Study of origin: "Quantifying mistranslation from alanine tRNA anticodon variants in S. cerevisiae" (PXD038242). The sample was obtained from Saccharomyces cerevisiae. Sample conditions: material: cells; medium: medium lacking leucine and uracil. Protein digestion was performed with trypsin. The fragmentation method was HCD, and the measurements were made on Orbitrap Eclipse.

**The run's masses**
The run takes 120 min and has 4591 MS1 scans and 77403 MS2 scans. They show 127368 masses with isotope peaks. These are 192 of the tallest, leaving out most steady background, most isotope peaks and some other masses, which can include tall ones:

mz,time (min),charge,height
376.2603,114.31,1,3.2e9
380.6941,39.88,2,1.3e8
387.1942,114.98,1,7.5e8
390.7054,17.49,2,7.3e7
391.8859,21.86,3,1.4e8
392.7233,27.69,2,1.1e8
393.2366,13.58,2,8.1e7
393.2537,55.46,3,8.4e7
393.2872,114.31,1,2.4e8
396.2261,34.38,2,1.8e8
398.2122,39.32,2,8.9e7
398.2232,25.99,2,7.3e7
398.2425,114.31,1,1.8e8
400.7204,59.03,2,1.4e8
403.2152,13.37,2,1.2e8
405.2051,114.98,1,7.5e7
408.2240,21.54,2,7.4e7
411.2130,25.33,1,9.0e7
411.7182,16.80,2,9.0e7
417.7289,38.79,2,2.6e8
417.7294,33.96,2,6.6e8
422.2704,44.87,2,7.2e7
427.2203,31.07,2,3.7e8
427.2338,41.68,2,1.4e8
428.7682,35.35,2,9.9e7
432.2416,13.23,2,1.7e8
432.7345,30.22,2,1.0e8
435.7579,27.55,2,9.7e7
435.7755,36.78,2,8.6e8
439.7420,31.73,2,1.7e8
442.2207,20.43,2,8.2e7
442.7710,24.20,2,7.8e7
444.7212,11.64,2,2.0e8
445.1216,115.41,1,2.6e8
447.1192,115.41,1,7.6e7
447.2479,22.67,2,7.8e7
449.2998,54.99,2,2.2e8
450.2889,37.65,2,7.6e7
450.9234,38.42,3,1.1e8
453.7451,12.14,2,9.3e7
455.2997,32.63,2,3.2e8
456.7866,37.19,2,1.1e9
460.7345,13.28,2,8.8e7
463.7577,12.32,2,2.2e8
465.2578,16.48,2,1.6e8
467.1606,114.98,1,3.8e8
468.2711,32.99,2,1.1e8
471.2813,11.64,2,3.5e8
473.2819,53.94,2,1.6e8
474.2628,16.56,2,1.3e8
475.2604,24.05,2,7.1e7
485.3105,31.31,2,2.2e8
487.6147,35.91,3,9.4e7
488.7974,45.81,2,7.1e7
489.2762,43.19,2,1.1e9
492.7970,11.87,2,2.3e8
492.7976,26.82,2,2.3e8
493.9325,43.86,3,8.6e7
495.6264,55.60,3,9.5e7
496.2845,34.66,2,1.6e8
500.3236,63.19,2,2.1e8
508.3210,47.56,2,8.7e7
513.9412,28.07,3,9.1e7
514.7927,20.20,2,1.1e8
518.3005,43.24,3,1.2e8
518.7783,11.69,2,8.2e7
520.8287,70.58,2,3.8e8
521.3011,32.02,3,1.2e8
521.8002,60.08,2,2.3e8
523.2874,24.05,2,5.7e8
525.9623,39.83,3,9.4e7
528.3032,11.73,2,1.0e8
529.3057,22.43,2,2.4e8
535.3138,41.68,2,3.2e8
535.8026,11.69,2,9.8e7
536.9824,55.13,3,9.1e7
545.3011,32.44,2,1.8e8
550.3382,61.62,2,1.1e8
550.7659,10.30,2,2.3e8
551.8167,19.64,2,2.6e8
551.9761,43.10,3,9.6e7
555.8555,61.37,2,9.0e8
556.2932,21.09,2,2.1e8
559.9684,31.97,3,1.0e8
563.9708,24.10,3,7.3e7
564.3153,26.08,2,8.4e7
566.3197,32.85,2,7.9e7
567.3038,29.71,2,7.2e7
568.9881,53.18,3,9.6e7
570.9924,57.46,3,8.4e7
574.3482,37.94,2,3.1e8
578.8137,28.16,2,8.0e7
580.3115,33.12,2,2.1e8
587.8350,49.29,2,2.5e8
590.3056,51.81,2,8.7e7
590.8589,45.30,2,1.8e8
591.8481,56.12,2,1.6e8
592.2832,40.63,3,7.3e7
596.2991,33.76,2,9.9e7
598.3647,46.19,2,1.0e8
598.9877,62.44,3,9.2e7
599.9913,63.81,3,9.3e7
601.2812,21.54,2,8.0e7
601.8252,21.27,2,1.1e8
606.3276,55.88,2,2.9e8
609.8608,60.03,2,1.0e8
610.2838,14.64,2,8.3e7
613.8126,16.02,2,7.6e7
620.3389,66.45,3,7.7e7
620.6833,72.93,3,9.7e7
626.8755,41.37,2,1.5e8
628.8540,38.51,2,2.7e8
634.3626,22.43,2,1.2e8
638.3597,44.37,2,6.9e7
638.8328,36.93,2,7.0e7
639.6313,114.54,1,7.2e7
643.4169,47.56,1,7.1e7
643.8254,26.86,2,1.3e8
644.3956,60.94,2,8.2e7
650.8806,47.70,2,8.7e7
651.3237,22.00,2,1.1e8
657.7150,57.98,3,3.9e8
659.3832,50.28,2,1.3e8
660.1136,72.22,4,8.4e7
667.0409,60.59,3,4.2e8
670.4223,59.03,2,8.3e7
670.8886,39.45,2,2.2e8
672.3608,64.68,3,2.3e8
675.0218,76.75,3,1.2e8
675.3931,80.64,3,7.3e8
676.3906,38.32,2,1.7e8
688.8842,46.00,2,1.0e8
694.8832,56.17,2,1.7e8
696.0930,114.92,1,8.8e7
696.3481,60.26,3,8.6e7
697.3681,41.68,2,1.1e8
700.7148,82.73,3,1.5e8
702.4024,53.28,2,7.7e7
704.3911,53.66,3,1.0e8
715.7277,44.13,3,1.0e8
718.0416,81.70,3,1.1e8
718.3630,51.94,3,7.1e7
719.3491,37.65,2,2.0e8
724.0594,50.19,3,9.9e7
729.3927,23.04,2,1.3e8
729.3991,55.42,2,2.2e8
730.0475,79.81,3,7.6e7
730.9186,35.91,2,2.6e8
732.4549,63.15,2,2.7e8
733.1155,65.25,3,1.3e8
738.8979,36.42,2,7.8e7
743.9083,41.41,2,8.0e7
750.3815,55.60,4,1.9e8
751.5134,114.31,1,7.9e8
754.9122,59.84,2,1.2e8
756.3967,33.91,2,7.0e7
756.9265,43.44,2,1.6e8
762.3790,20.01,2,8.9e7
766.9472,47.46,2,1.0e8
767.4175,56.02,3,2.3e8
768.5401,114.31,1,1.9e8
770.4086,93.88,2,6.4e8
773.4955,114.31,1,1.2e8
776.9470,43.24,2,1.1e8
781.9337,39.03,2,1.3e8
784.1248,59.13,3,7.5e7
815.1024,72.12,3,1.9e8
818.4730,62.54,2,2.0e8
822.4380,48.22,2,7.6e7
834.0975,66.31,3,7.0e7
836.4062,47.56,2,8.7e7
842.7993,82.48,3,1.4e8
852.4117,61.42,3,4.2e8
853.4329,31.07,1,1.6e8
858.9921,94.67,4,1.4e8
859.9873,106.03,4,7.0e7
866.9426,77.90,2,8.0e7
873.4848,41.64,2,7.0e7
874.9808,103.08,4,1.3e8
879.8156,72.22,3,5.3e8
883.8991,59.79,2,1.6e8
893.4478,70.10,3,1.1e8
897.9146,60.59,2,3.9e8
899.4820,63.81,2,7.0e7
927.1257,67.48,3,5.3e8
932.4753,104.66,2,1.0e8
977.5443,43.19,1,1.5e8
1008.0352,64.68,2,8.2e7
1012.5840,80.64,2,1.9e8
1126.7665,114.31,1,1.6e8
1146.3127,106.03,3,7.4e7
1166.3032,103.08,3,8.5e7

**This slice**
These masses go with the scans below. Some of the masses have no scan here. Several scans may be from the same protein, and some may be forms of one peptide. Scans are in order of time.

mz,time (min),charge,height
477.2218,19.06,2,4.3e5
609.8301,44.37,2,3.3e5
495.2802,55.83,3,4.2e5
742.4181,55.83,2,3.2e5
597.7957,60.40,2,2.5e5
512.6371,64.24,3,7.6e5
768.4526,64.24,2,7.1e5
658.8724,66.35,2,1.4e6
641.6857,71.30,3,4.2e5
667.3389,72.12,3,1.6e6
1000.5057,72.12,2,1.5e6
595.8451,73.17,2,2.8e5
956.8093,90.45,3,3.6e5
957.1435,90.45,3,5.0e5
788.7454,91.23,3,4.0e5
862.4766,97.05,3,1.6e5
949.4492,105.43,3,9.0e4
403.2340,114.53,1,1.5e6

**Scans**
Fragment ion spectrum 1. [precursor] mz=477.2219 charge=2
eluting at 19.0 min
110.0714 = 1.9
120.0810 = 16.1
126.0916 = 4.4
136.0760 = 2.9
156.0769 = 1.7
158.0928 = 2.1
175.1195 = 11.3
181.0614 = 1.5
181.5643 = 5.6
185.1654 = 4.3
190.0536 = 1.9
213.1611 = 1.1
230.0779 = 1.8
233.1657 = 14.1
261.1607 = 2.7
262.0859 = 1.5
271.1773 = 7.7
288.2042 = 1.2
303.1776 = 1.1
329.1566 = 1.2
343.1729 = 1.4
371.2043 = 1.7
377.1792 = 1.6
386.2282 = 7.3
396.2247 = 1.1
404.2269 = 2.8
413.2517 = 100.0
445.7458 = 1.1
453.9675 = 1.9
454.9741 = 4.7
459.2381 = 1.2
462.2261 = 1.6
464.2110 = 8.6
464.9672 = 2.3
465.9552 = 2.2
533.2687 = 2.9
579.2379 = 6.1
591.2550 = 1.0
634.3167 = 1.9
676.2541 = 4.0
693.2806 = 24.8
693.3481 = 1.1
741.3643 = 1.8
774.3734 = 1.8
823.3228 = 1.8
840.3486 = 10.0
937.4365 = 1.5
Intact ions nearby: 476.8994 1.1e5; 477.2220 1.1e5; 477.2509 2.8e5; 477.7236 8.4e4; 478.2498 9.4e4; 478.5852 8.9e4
Candidate: LFNDSSDR
Certainty: very high
Close rivals: none
From: Glycogen [starch] synthase isoform 1 (GSY1, P23337)
Fragment annotation: {"imm(F)": 120.08, "y1-NH3": 158.09, "y1": 175.12, "a2": 233.17, "b2": 261.16, "y3": 377.18, "y4": 464.21, "y5": 579.24, "y6-NH3": 676.25, "y6": 693.28, "y7-NH3": 823.32, "y7": 840.35}

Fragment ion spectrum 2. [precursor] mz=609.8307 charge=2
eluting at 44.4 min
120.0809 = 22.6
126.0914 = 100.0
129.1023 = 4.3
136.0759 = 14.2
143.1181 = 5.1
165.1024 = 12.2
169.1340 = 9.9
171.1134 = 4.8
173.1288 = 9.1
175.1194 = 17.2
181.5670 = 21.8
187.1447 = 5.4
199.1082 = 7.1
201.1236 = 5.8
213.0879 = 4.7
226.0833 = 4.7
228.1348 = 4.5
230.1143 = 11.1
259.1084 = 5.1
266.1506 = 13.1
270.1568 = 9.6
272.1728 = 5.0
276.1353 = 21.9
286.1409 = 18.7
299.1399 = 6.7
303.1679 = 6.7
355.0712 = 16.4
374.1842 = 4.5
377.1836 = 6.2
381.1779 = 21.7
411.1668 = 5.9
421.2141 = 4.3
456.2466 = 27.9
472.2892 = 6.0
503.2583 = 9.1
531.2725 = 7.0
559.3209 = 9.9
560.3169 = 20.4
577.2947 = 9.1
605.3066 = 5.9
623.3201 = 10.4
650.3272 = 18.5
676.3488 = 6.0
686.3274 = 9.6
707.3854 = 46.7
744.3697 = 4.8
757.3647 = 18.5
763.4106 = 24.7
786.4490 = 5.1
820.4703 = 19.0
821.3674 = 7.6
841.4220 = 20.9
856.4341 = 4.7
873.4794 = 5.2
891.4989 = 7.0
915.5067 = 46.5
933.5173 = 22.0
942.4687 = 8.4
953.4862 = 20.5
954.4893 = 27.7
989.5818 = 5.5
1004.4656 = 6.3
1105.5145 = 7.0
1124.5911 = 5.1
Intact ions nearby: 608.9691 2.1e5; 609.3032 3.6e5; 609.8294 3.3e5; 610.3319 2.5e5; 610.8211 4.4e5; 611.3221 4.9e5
Candidate: K[Acetyl]DK[Acetyl]INDFVR
Certainty: high
Close rivals: none
From: Glycogen [starch] synthase isoform 1 (GSY1, P23337)
Fragment annotation: {"imm(F)": 120.08, "imm(K(ac)-NH3)": 126.09, "a1": 143.12, "y1": 175.12, "b2": 286.14, "b3": 456.25, "y5": 650.33, "y6": 763.41, "y7-H2O": 915.51, "y7": 933.52}

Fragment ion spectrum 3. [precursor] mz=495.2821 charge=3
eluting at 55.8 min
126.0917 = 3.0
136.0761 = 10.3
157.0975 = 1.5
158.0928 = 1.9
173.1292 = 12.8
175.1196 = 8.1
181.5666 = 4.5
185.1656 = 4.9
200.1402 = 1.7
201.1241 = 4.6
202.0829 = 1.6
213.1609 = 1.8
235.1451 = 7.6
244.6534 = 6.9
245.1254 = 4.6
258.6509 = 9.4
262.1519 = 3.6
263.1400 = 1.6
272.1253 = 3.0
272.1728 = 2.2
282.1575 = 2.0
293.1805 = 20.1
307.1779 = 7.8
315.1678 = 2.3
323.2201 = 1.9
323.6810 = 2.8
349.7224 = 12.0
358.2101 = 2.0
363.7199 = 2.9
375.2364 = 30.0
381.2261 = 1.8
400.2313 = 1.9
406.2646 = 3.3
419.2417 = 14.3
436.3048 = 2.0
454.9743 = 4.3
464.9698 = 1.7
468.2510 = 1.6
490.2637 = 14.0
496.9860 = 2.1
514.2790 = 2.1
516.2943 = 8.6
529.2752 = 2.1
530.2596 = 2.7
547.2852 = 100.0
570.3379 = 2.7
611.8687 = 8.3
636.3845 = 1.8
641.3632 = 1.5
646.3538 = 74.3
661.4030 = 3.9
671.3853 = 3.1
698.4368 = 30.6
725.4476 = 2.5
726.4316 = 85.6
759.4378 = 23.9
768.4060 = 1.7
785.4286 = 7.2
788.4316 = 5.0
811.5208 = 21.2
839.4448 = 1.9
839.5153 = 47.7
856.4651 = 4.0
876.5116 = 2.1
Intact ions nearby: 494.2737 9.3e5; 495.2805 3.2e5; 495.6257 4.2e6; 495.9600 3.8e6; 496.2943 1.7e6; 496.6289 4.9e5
Candidate: SILSNLANTK[Acetyl]QPR
Certainty: high
Close rivals: none
From: Putative RNA-binding protein involved in heterochromatin assembly (NRP1, P32770)
Fragment annotation: {"imm(K(ac)-NH3)": 126.09, "y1-NH3": 158.09, "a2": 173.13, "y1": 175.12, "b2": 201.12, "y2": 272.17, "y3": 400.23, "y4": 570.34, "b12-H2O++": 646.35, "y5": 671.39, "y6-NH3": 768.41, "y6": 785.43, "y7-NH3": 839.44, "y7": 856.47}

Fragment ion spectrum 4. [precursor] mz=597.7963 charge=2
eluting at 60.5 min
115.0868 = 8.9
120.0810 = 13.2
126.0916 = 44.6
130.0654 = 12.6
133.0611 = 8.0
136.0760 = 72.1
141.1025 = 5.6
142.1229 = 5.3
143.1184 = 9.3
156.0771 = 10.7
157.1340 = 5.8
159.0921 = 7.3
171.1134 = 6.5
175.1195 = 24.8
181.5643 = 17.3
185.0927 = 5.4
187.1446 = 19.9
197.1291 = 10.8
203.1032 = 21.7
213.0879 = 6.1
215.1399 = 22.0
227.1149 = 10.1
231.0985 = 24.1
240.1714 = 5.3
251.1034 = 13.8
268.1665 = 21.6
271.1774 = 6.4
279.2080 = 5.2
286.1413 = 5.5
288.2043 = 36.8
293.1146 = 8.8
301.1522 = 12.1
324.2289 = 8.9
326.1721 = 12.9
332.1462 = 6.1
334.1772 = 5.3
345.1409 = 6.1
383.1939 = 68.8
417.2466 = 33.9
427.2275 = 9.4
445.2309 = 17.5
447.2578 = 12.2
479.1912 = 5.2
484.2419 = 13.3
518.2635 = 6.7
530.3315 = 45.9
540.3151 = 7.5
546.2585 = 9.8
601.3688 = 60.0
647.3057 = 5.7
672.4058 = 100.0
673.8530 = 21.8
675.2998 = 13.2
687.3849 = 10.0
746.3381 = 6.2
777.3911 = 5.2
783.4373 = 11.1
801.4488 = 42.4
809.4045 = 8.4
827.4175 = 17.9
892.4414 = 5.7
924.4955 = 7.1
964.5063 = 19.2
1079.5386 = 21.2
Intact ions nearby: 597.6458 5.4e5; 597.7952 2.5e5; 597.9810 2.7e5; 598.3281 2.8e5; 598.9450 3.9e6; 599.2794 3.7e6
Candidate: TENYFLSIAH
Certainty: high
Close rivals: none
From: UPF0674 endoplasmic reticulum membrane protein YNR021W (YNR021W, P53723)
Fragment annotation: {"imm(F)": 120.08, "imm(Y)": 136.08, "y1": 156.08, "a2": 203.10, "b2-H2O": 213.09, "y2": 227.11, "b2": 231.10, "b3": 345.14, "y4": 427.23, "y5": 540.32, "y6": 687.38}

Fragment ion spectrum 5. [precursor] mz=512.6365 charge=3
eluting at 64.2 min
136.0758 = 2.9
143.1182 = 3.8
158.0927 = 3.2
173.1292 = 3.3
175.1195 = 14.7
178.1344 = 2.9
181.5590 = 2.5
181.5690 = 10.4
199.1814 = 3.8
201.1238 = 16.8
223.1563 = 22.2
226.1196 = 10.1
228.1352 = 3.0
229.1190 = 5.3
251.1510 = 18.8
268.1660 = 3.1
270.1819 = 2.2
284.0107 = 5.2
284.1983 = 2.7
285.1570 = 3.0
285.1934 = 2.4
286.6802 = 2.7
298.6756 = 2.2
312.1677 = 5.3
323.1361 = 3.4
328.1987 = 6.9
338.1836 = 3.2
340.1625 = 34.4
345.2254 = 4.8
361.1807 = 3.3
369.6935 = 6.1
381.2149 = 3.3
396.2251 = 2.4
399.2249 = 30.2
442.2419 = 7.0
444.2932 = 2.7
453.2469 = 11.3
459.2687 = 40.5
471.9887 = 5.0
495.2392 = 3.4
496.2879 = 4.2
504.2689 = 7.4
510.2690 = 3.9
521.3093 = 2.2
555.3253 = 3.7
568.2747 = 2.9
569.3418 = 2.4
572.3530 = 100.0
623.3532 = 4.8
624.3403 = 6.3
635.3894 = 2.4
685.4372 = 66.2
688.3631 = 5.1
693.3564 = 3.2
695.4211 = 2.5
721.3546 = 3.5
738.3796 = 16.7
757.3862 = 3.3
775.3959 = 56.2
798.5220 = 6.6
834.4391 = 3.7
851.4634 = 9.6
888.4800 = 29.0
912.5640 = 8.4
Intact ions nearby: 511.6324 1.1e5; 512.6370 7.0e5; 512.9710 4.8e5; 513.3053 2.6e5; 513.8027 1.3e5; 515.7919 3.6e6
Candidate: DLK[Acetyl]PQNLLINK[Acetyl]R
Certainty: high
Close rivals: none
From: Cyclin-dependent protein kinase PHO85 (PHO85, P17157)
Fragment annotation: {"imm(K(ac))": 143.12, "y1-NH3": 158.09, "y1": 175.12, "a2": 201.12, "int. PQ": 226.12, "int. NL": 228.14, "b2": 229.12, "int. K[Acetyl]P": 268.17, "int. LK[Acetyl]": 284.20, "int. NK[Acetyl]": 285.16, "y4++": 286.68, "y2-NH3": 328.20, "int. PQN": 340.16, "y2": 345.23, "b6-NH3++": 361.18, "b6++": 369.69, "b3-H2O": 381.21, "int. K[Acetyl]PQ": 396.23, "b3": 399.22, "y3-NH3": 442.24, "int. PQNL": 453.25, "y3": 459.27, "int. K[Acetyl]PQN": 510.27, "y4-NH3": 555.33, "y9++": 569.34, "y4": 572.35, "b5": 624.34, "y5": 685.44, "b6-NH3": 721.35, "b6": 738.38, "y6": 798.52, "b7-NH3": 834.44, "b7": 851.46, "y7": 912.56}

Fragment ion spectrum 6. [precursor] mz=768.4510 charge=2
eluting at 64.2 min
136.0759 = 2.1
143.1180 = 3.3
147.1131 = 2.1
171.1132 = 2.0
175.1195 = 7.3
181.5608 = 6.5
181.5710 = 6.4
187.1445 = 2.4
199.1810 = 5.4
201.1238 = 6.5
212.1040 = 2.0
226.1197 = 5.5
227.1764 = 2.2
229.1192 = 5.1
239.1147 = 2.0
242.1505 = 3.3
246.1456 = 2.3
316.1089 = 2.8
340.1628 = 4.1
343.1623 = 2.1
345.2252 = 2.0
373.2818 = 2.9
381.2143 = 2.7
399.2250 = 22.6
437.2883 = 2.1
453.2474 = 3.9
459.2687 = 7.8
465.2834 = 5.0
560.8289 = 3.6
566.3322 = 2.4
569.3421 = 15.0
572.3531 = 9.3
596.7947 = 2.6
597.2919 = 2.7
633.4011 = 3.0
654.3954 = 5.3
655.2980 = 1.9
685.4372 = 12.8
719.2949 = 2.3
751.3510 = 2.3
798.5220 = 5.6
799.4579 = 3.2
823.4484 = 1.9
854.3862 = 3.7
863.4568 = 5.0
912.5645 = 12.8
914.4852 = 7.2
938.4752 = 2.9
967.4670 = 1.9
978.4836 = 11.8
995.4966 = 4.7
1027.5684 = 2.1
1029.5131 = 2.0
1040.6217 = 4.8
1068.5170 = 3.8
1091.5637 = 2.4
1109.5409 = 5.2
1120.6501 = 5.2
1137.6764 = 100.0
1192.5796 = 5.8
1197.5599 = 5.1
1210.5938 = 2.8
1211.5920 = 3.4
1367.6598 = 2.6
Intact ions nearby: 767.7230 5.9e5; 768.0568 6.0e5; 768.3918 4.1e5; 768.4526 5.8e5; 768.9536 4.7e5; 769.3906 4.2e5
Same neutral mass as scan 5, at another charge and at about the same time. Shared peaks include scan 5's y1, y2, y3, y4, y5, y6, y7 and y9++.
Candidate: DLK[Acetyl]PQNLLINK[Acetyl]R
Certainty: high
Close rivals: none
From: Cyclin-dependent protein kinase PHO85 (PHO85, P17157)
Fragment annotation: {"imm(K(ac))": 143.12, "y1": 175.12, "int. LL-CO": 199.18, "a2": 201.12, "int. PQ": 226.12, "int. LL": 227.18, "b2": 229.12, "int. PQN": 340.16, "y2": 345.23, "b3-H2O": 381.21, "b3": 399.23, "int. PQNL": 453.25, "y3": 459.27, "y9-NH3++": 560.83, "int. PQNLL": 566.33, "y9++": 569.34, "y4": 572.35, "y10++": 654.40, "y5": 685.44, "y6": 798.52, "y7": 912.56, "y8": 1040.62, "y9-NH3": 1120.65, "y9": 1137.68}

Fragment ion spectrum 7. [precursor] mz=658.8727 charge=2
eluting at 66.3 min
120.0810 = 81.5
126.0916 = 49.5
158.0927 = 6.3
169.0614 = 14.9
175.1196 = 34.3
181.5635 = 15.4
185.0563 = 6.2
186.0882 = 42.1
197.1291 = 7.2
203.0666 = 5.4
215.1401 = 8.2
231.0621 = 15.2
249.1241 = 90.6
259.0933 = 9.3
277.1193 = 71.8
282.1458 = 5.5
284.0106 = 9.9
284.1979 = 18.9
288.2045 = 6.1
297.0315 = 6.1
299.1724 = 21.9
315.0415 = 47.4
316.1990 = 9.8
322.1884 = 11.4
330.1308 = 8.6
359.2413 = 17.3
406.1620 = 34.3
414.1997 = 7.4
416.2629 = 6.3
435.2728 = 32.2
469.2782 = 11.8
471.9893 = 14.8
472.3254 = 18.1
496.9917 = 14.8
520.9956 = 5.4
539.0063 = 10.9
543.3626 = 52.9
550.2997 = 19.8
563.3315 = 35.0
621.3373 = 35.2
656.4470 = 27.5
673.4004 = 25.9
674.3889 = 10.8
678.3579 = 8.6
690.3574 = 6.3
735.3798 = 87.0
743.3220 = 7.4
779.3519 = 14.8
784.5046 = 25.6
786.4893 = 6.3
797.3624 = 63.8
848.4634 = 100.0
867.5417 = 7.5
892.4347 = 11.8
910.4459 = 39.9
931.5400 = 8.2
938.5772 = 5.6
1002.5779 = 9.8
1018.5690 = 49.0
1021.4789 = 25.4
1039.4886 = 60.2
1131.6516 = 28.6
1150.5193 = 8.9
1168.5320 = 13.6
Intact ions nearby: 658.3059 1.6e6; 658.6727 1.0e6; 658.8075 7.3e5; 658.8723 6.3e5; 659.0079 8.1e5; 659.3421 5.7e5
Candidate: GQLK[Acetyl]LGDFGLAR
Certainty: very high
Close rivals: none
From: Cyclin-dependent protein kinase PHO85 (PHO85, P17157)
Fragment annotation: {"imm(F)": 120.08, "imm(K(ac)-NH3)": 126.09, "a2": 158.09, "b2-NH3": 169.06, "y1": 175.12, "b2": 186.09, "b3-NH3": 282.15, "b3": 299.17, "y3": 359.24, "y4": 416.26, "b4": 469.28, "y5": 563.33, "y6": 678.36, "y7": 735.38, "y8": 848.46, "y9": 1018.57, "y10": 1131.65}

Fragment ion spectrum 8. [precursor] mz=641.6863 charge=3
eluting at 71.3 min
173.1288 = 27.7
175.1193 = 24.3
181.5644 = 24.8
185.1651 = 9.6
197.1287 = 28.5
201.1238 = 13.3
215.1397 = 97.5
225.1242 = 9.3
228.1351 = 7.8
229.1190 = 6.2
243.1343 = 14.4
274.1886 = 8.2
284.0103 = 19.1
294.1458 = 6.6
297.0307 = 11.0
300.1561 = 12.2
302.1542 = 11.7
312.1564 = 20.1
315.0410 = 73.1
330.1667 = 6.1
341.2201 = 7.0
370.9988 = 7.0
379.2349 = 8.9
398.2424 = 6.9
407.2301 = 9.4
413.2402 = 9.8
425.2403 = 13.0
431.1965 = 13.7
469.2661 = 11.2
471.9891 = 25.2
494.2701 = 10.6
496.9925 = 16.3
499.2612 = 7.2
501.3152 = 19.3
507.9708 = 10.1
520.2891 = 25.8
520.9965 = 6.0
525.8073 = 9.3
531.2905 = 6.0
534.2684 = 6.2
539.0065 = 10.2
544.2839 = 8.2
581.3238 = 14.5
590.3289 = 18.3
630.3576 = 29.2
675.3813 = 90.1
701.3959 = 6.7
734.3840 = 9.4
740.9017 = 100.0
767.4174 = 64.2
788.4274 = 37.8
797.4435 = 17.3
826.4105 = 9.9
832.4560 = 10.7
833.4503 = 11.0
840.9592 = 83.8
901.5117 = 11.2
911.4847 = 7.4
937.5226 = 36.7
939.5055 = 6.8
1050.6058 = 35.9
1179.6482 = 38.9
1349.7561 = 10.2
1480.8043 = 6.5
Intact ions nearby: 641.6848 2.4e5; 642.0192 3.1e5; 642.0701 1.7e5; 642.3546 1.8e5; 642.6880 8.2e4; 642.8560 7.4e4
Candidate: EISLMK[Acetyl]ELK[Acetyl]HENIVR
Certainty: high
Close rivals: none
From: Cyclin-dependent protein kinase PHO85 (PHO85, P17157)
Fragment annotation: {"int. IS-CO": 173.13, "y1": 175.12, "int. IS": 201.12, "a2": 215.14, "b2-H2O": 225.12, "int. NI": 228.14, "b2": 243.13, "y2": 274.19, "int. K[Acetyl]E": 300.16, "int. MK[Acetyl]": 302.15, "b3-H2O": 312.16, "b3": 330.17, "int. K[Acetyl]EL": 413.24, "b4-H2O": 425.24, "int. MK[Acetyl]E": 431.20, "y7++": 469.27, "y4": 501.32, "y8++": 525.81, "int. LMK[Acetyl]E": 544.28, "y9-H2O++": 581.32, "y9++": 590.33, "y5": 630.36, "y10++": 675.38, "y11++": 740.90, "y6": 767.42, "y12++": 797.44, "y13++": 840.96, "y7": 937.52, "y8": 1050.61, "y9": 1179.65, "y10": 1349.76, "y11": 1480.80}

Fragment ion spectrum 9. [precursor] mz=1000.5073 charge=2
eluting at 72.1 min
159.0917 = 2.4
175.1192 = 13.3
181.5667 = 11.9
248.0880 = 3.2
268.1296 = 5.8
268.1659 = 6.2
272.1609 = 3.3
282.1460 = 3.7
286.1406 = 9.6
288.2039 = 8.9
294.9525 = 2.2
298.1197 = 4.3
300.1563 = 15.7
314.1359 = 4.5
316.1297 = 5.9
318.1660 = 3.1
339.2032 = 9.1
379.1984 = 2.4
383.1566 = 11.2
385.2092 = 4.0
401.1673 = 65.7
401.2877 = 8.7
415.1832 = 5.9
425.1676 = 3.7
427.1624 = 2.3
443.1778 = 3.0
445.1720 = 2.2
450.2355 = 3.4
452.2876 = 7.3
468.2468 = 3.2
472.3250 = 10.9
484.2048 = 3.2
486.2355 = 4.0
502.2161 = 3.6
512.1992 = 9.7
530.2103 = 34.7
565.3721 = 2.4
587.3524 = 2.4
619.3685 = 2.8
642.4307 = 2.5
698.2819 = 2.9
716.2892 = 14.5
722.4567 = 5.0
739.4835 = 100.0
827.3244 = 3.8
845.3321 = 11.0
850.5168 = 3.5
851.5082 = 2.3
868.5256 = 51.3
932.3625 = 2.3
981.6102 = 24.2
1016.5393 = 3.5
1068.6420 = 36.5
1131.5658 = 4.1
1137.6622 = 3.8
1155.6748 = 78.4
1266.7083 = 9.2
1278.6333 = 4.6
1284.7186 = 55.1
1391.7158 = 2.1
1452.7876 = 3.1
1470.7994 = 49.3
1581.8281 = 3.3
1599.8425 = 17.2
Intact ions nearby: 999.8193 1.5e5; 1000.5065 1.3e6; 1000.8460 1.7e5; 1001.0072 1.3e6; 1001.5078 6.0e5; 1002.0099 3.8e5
Candidate: DDK[Acetyl]EWESSIEPK[Acetyl]AIIR
Certainty: high
Close rivals: none
From: UPF0674 endoplasmic reticulum membrane protein YNR021W (YNR021W, P53723)
Fragment annotation: {"imm(W)": 159.09, "y1": 175.12, "int. PK[Acetyl]": 268.17, "int. K[Acetyl]E-CO": 272.16, "int. K[Acetyl]E-H2O": 282.15, "int. DK[Acetyl]": 286.14, "y2": 288.20, "int. EW-H2O": 298.12, "int. K[Acetyl]E": 300.16, "int. EW": 316.13, "int. PK[Acetyl]A": 339.20, "b3-H2O": 383.16, "b3": 401.17, "y3": 401.29, "int. DK[Acetyl]E": 415.18, "int. EWE-H2O": 427.16, "int. EWE": 445.17, "int. PK[Acetyl]AI": 452.29, "int. EPK[Acetyl]A": 468.25, "y4": 472.33, "int. K[Acetyl]EW": 486.24, "a4": 502.22, "b4-H2O": 512.20, "b4": 530.21, "int. PK[Acetyl]AII": 565.37, "y5": 642.43, "b5-H2O": 698.28, "b5": 716.29, "y6-NH3": 722.46, "y6": 739.48, "b6-H2O": 827.32, "b6": 845.33, "y7-H2O": 850.52, "y7": 868.53, "b7": 932.36, "y8": 981.61, "y9": 1068.64, "y10-H2O": 1137.66, "y10": 1155.67, "y11-H2O": 1266.71, "y11": 1284.72, "y12-H2O": 1452.79, "y12": 1470.80, "y13-H2O": 1581.83, "y13": 1599.84}

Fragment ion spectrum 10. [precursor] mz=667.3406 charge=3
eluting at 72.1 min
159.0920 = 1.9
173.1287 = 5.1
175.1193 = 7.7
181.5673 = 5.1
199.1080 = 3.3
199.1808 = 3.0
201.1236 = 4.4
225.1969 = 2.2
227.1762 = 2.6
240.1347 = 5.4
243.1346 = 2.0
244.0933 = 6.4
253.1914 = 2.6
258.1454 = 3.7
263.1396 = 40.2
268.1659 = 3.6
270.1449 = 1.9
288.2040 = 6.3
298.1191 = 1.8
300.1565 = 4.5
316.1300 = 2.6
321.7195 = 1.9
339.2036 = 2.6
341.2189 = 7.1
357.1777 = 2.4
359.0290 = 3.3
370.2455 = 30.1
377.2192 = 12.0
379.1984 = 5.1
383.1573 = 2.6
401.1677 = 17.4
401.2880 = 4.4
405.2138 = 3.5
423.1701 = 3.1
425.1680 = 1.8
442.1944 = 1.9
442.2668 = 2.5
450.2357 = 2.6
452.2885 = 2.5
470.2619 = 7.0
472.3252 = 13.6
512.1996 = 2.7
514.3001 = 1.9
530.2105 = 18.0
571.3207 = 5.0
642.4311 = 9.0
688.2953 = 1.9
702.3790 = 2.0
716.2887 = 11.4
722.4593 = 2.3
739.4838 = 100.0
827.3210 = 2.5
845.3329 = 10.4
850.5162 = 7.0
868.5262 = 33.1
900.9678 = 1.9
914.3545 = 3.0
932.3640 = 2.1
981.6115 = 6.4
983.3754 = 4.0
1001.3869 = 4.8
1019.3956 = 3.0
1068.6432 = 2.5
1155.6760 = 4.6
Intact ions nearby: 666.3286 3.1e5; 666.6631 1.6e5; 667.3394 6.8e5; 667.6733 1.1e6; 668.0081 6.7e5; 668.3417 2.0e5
Same neutral mass as scan 9, at another charge and at about the same time. Shared peaks include scan 9's y3, y4, y5, y6, y7, y8, y9 and y10.
Candidate: DDK[Acetyl]EWESSIEPK[Acetyl]AIIR
Certainty: high
Close rivals: none
From: UPF0674 endoplasmic reticulum membrane protein YNR021W (YNR021W, P53723)
Fragment annotation: {"imm(W)": 159.09, "int. SI-CO": 173.13, "y1": 175.12, "int. II-CO": 199.18, "int. SI": 201.12, "int. II": 227.18, "int. IE": 243.13, "int. PK[Acetyl]": 268.17, "y2": 288.20, "int. EW-H2O": 298.12, "int. K[Acetyl]E": 300.16, "int. EW": 316.13, "y5++": 321.72, "int. PK[Acetyl]A": 339.20, "y6++": 370.25, "b3-H2O": 383.16, "b3": 401.17, "y3": 401.29, "b6++": 423.17, "int. PK[Acetyl]AI": 452.29, "y4": 472.33, "b4-H2O": 512.20, "b4": 530.21, "y5": 642.43, "a5": 688.30, "b5": 716.29, "y6-NH3": 722.46, "y6": 739.48, "b6-H2O": 827.32, "b6": 845.33, "y7-H2O": 850.52, "y7": 868.53, "b7-H2O": 914.35, "b7": 932.36, "y8": 981.61, "b8-H2O": 1001.39, "b8": 1019.40, "y9": 1068.64, "y10": 1155.68}

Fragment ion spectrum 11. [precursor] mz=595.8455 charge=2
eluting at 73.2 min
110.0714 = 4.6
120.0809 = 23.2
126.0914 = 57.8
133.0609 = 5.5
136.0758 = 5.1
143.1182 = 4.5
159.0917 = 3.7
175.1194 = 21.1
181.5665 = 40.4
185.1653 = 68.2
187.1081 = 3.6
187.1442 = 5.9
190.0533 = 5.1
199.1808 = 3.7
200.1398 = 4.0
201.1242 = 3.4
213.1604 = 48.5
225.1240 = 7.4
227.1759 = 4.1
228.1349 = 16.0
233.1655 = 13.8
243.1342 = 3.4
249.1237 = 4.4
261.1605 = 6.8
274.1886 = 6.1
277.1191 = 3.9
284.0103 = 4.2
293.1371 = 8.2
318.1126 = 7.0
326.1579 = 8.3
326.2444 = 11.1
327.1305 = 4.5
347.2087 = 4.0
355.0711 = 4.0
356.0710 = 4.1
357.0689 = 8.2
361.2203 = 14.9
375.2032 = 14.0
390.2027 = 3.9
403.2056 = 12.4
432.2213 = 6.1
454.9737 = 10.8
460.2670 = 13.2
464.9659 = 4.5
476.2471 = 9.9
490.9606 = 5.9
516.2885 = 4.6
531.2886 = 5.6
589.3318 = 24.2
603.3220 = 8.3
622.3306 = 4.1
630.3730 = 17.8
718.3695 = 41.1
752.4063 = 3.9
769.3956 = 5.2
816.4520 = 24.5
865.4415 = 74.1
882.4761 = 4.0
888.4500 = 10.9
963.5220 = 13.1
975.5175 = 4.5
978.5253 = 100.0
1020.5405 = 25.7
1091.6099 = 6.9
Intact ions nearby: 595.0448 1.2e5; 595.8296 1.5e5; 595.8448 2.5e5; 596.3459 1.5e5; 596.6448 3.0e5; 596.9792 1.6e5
Candidate: VILFELDSVR
Certainty: very high
Close rivals: none
From: Glycogen [starch] synthase isoform 1 (GSY1, P23337)
Fragment annotation: {"imm(F)": 120.08, "y1": 175.12, "a2": 185.17, "int. SV": 187.11, "int. IL-CO": 199.18, "b2": 213.16, "int. EL-H2O": 225.12, "int. IL": 227.18, "int. LF-CO": 233.17, "int. EL": 243.13, "int. FE-CO": 249.12, "int. LF": 261.16, "y2": 274.19, "int. FE": 277.12, "b3": 326.24, "y3": 361.22, "int. LFE": 390.20, "y4": 476.25, "y5": 589.33, "y6": 718.37, "y7": 865.44, "y8": 978.53, "y9": 1091.61}

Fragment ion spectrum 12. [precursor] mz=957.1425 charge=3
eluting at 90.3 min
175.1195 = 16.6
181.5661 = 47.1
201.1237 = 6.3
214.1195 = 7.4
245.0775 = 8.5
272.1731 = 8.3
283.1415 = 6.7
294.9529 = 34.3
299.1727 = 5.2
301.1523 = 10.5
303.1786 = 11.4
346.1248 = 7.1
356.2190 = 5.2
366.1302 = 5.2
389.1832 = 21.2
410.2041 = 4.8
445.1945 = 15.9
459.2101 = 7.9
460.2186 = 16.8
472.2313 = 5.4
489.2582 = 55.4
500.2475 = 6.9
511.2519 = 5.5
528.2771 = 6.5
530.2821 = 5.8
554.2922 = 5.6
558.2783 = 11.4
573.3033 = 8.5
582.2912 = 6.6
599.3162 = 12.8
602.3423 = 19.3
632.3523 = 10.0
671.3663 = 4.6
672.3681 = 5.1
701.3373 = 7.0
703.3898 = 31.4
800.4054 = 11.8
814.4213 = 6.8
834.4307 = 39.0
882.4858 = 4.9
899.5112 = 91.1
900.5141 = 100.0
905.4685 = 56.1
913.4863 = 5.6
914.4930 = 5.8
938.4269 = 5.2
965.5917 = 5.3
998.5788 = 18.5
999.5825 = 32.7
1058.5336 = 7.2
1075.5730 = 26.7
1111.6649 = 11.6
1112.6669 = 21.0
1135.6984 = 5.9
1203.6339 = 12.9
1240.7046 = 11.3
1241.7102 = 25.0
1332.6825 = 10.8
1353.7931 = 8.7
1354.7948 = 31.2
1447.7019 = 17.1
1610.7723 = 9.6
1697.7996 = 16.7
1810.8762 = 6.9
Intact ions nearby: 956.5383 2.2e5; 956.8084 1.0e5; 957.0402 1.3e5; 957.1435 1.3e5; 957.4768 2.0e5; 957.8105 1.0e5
Candidate: VNSLNAPYQALSYDEQK[Acetyl]AMTIWQR with an M+1 precursor
Certainty: very high
Close rivals: none
From: UPF0674 endoplasmic reticulum membrane protein YNR021W (YNR021W, P53723)
Fragment annotation: {"y1": 175.12, "b2": 214.12, "b3-H2O": 283.14, "int. LNA": 299.17, "b3": 301.15, "y2": 303.18, "int. SYD": 366.13, "int. PYQ": 389.18, "int. APYQ": 460.22, "y3-NH3": 472.23, "y3": 489.26, "b5-NH3": 511.25, "b5": 528.28, "int. PYQAL": 573.30, "b6-NH3": 582.29, "b6": 599.32, "y4": 602.34, "y5": 703.39, "y6": 834.43, "y7": 905.47, "b10": 1058.53, "y8": 1075.57, "y9": 1203.63, "y10": 1332.68, "y11": 1447.70, "y12": 1610.77, "y13": 1697.80, "y14": 1810.88}

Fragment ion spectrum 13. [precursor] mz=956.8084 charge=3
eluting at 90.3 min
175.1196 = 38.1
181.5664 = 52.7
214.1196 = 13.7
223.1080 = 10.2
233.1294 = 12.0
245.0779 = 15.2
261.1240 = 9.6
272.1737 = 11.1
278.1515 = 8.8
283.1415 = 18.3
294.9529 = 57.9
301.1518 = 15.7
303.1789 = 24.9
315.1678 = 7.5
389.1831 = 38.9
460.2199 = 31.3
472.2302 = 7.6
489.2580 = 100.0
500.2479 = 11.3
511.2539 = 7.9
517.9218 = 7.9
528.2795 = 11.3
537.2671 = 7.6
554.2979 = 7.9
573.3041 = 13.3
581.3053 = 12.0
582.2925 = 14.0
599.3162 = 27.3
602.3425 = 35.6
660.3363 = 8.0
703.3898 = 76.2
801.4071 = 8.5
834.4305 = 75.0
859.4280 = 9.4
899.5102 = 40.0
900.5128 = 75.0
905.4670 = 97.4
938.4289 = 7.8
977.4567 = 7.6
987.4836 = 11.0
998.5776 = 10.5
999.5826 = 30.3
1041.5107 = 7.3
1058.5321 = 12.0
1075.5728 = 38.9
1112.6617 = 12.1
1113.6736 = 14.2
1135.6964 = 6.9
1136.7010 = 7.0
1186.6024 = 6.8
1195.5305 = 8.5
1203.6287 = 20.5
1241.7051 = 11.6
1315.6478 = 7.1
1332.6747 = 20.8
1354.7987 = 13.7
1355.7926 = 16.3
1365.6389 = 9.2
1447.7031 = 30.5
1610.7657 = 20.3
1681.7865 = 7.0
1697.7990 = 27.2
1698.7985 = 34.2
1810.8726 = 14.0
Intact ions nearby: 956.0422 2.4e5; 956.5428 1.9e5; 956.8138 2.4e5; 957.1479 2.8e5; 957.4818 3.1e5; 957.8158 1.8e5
Candidate: VNSLNAPYQALSYDEQK[Acetyl]AMTIWQR
Certainty: very high
Close rivals: none
From: UPF0674 endoplasmic reticulum membrane protein YNR021W (YNR021W, P53723)
Fragment annotation: {"y1": 175.12, "b2": 214.12, "int. PY-CO": 233.13, "int. DE": 245.08, "int. PY": 261.12, "b3-H2O": 283.14, "b3": 301.15, "y2": 303.18, "int. NSL": 315.17, "int. PYQ": 389.18, "int. APYQ": 460.22, "y3-NH3": 472.23, "y3": 489.26, "b5-NH3": 511.25, "b5": 528.28, "int. PYQAL": 573.30, "b6-H2O": 581.31, "b6-NH3": 582.29, "b6": 599.32, "y4": 602.34, "int. PYQALS": 660.34, "y5": 703.39, "y6": 834.43, "b8": 859.43, "y7": 905.47, "b9": 987.48, "b10-NH3": 1041.51, "b10": 1058.53, "y8": 1075.57, "y9-NH3": 1186.60, "y9": 1203.63, "y10-NH3": 1315.65, "y10": 1332.67, "y11": 1447.70, "y12": 1610.77, "y13": 1697.80, "y13 13C": 1698.80, "y14": 1810.87}

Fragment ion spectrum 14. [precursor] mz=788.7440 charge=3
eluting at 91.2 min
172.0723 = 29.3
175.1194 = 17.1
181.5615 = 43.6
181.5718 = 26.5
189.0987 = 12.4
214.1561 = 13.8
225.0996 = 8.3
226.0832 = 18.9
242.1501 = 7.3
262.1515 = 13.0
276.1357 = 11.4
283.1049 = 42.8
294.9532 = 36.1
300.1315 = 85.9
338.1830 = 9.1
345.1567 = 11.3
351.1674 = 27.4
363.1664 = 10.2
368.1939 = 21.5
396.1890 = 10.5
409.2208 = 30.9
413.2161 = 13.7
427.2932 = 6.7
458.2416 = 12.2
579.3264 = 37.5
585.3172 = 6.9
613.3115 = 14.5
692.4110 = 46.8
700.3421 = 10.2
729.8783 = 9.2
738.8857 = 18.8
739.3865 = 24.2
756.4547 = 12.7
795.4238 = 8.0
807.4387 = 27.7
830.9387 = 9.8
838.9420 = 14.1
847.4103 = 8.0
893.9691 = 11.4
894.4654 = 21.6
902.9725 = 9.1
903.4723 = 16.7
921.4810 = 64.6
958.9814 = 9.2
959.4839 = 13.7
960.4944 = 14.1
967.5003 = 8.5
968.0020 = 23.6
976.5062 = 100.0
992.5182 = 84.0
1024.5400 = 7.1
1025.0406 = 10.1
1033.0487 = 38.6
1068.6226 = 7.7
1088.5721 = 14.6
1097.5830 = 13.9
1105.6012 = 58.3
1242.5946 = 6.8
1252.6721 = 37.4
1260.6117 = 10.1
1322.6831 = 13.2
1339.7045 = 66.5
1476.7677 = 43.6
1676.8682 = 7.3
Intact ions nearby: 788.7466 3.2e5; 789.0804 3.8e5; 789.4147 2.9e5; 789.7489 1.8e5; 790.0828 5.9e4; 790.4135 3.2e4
Candidate: GNQIFQSLHSFLANDLK[Acetyl]FSR
Certainty: very high
Close rivals: none
From: UPF0674 endoplasmic reticulum membrane protein YNR021W (YNR021W, P53723)
Fragment annotation: {"b2": 172.07, "y1": 175.12, "int. QI-CO": 214.16, "int. HS": 225.10, "int. QI": 242.15, "y2": 262.15, "int. FQ": 276.14, "b3-NH3": 283.10, "b3": 300.13, "int. SLH": 338.18, "int. FQS-H2O": 345.16, "int. FQS": 363.17, "b4-NH3": 396.19, "y3": 409.22, "b4": 413.22, "y4": 579.33, "y5": 692.41, "y12-H2O++": 729.88, "y12++": 738.89, "y12++ 13C": 739.39, "y13++": 795.42, "y6": 807.44, "y14++": 838.94, "y15-H2O++": 893.97, "y15-NH3++": 894.47, "y15++": 902.97, "y7-H2O": 903.47, "y7": 921.48, "y16-H2O++": 967.50, "y16-NH3++": 968.00, "y16++": 976.51, "y8": 992.52, "y17-NH3++": 1024.54, "y17-NH3++ 13C": 1025.04, "y17++": 1033.05, "y9-NH3": 1088.57, "y9": 1105.60, "b11-NH3": 1242.59, "y10": 1252.67, "y11-NH3": 1322.68, "y11": 1339.70, "y12": 1476.77, "y14": 1676.87}

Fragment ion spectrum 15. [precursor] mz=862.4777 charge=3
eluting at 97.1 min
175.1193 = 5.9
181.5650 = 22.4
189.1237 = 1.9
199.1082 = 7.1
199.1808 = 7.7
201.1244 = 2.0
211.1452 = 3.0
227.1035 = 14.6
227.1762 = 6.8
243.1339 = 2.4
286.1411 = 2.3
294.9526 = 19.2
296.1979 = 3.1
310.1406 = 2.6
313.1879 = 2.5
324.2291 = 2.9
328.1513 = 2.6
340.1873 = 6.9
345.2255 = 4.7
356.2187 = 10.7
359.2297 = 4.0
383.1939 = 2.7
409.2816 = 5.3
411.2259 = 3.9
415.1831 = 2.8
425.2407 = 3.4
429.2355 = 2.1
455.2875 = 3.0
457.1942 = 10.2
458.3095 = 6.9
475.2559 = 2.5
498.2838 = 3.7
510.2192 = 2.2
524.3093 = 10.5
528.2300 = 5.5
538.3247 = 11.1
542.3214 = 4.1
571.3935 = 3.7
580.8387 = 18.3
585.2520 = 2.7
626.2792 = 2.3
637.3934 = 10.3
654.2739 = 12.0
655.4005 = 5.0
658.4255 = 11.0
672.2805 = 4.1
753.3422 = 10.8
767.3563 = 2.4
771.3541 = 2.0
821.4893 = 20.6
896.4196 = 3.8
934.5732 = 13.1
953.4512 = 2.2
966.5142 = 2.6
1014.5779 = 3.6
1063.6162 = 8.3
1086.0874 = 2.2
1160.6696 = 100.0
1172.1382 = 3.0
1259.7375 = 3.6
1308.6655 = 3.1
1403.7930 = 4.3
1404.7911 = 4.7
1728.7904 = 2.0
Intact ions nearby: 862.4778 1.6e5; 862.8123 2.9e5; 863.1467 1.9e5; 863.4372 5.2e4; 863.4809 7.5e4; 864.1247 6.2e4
Candidate: ILEVSIPTEEAGSVPEIYSLLK[Acetyl]R
Certainty: very high
Close rivals: none
From: Putative RNA-binding protein involved in heterochromatin assembly (NRP1, P32770)
Fragment annotation: {"y1": 175.12, "int. PT": 199.11, "a2": 199.18, "int. SI": 201.12, "int. IP": 211.15, "int. PE": 227.10, "b2": 227.18, "int. LE": 243.13, "int. PTE-H2O": 310.14, "int. PTE": 328.15, "int. PEI": 340.19, "y2": 345.23, "b3": 356.22, "int. LEVS": 429.24, "b4": 455.29, "int. PTEE": 457.19, "y3": 458.31, "b5-H2O": 524.31, "int. PTEEA": 528.23, "b5": 542.32, "y4": 571.39, "y9++": 580.84, "int. PTEEAG": 585.25, "b6-H2O": 637.39, "b6": 655.40, "y5": 658.43, "y6": 821.49, "y7": 934.57, "y8": 1063.62, "y9": 1160.67, "y10": 1259.74, "b13-H2O": 1308.67, "y12": 1403.79, "y12 13C": 1404.79}

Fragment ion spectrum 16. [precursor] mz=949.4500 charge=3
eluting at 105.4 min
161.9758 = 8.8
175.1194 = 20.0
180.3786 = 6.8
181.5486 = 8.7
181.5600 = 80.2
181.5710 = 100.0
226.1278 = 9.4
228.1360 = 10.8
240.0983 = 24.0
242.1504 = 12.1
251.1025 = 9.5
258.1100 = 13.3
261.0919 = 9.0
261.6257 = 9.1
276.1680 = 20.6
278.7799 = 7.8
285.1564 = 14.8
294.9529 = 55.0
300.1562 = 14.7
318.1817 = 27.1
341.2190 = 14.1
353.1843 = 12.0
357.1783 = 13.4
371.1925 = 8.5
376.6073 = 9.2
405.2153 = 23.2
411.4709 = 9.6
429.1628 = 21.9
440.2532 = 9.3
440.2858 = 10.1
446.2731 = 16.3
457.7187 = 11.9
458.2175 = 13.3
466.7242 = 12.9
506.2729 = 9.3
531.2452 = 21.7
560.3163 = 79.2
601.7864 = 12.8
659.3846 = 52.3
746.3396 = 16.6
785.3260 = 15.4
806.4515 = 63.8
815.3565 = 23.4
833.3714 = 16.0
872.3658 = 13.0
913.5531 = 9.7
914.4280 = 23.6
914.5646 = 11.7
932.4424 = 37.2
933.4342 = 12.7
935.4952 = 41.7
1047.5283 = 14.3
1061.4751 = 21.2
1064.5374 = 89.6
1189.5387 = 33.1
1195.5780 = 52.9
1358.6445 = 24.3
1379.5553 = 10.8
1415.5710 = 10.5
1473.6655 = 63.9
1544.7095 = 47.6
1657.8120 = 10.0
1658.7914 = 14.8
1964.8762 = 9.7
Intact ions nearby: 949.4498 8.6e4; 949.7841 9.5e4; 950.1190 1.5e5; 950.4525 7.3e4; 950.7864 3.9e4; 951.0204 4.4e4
Candidate: FK[Acetyl]SPDESVEQLADYMEEFVNK[Acetyl]TR
Certainty: high
Close rivals: none
From: Glycogen [starch] synthase isoform 1 (GSY1, P23337)
Fragment annotation: {"y1": 175.12, "int. EQ-H2O": 240.10, "int. QL": 242.15, "int. EQ": 258.11, "int. ME": 261.09, "y2": 276.17, "int. NK[Acetyl]": 285.16, "int. LAD": 300.16, "b2": 318.18, "int. EQL-H2O": 353.18, "int. VEQ": 357.18, "int. EQL": 371.19, "b3": 405.22, "int. SPDE": 429.16, "y3": 446.27, "b8-H2O++": 457.72, "b8-H2O++ 13C": 458.22, "b8++": 466.72, "b9++": 531.25, "y4": 560.32, "y5": 659.38, "b6": 746.34, "y6": 806.45, "b7-H2O": 815.36, "b7": 833.37, "b8-H2O": 914.43, "b8": 932.44, "y7": 935.50, "b9": 1061.48, "y8": 1064.54, "b10": 1189.54, "y9": 1195.58, "y10": 1358.64, "y11": 1473.67, "y12": 1544.71, "y13": 1657.81}

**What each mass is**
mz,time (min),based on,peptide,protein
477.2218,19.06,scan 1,LFNDSSDR,GSY1
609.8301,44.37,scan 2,K[Acetyl]DK[Acetyl]INDFVR,GSY1
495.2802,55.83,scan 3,SILSNLANTK[Acetyl]QPR,NRP1
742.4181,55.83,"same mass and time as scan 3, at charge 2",SILSNLANTK[Acetyl]QPR,NRP1
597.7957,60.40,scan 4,TENYFLSIAH,YNR021W
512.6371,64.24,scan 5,DLK[Acetyl]PQNLLINK[Acetyl]R,PHO85
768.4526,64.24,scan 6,DLK[Acetyl]PQNLLINK[Acetyl]R,PHO85
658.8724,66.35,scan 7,GQLK[Acetyl]LGDFGLAR,PHO85
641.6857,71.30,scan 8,EISLMK[Acetyl]ELK[Acetyl]HENIVR,PHO85
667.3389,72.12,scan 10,DDK[Acetyl]EWESSIEPK[Acetyl]AIIR,YNR021W
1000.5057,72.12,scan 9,DDK[Acetyl]EWESSIEPK[Acetyl]AIIR,YNR021W
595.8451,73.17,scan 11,VILFELDSVR,GSY1
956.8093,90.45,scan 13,VNSLNAPYQALSYDEQK[Acetyl]AMTIWQR,YNR021W
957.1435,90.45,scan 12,VNSLNAPYQALSYDEQK[Acetyl]AMTIWQR with an M+1 precursor,YNR021W
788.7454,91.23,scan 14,GNQIFQSLHSFLANDLK[Acetyl]FSR,YNR021W
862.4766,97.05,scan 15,ILEVSIPTEEAGSVPEIYSLLK[Acetyl]R,NRP1
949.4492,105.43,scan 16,FK[Acetyl]SPDESVEQLADYMEEFVNK[Acetyl]TR,GSY1
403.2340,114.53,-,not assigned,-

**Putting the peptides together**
- Scans 1, 2, 11 and 16: 4 peptides of Glycogen [starch] synthase isoform 1 (GSY1, P23337). These scans cover residues 103-112, 290-298, 464-471 and 558-580 of its 708 residues.
- Scans 3 and 15: 2 peptides of Putative RNA-binding protein involved in heterochromatin assembly (NRP1, P32770). These scans cover residues 163-185 and 309-321 of its 719 residues.
- Scans 4, 9, 10, 12, 13 and 14: 4 peptides of UPF0674 endoplasmic reticulum membrane protein YNR021W (YNR021W, P53723). These scans cover residues 16-39, 73-92, 208-217 and 273-288 of its 404 residues.
- Scans 5, 6, 7 and 8: 3 peptides of Cyclin-dependent protein kinase PHO85 (PHO85, P17157). These scans cover residues 53-67 and 133-156 of its 305 residues.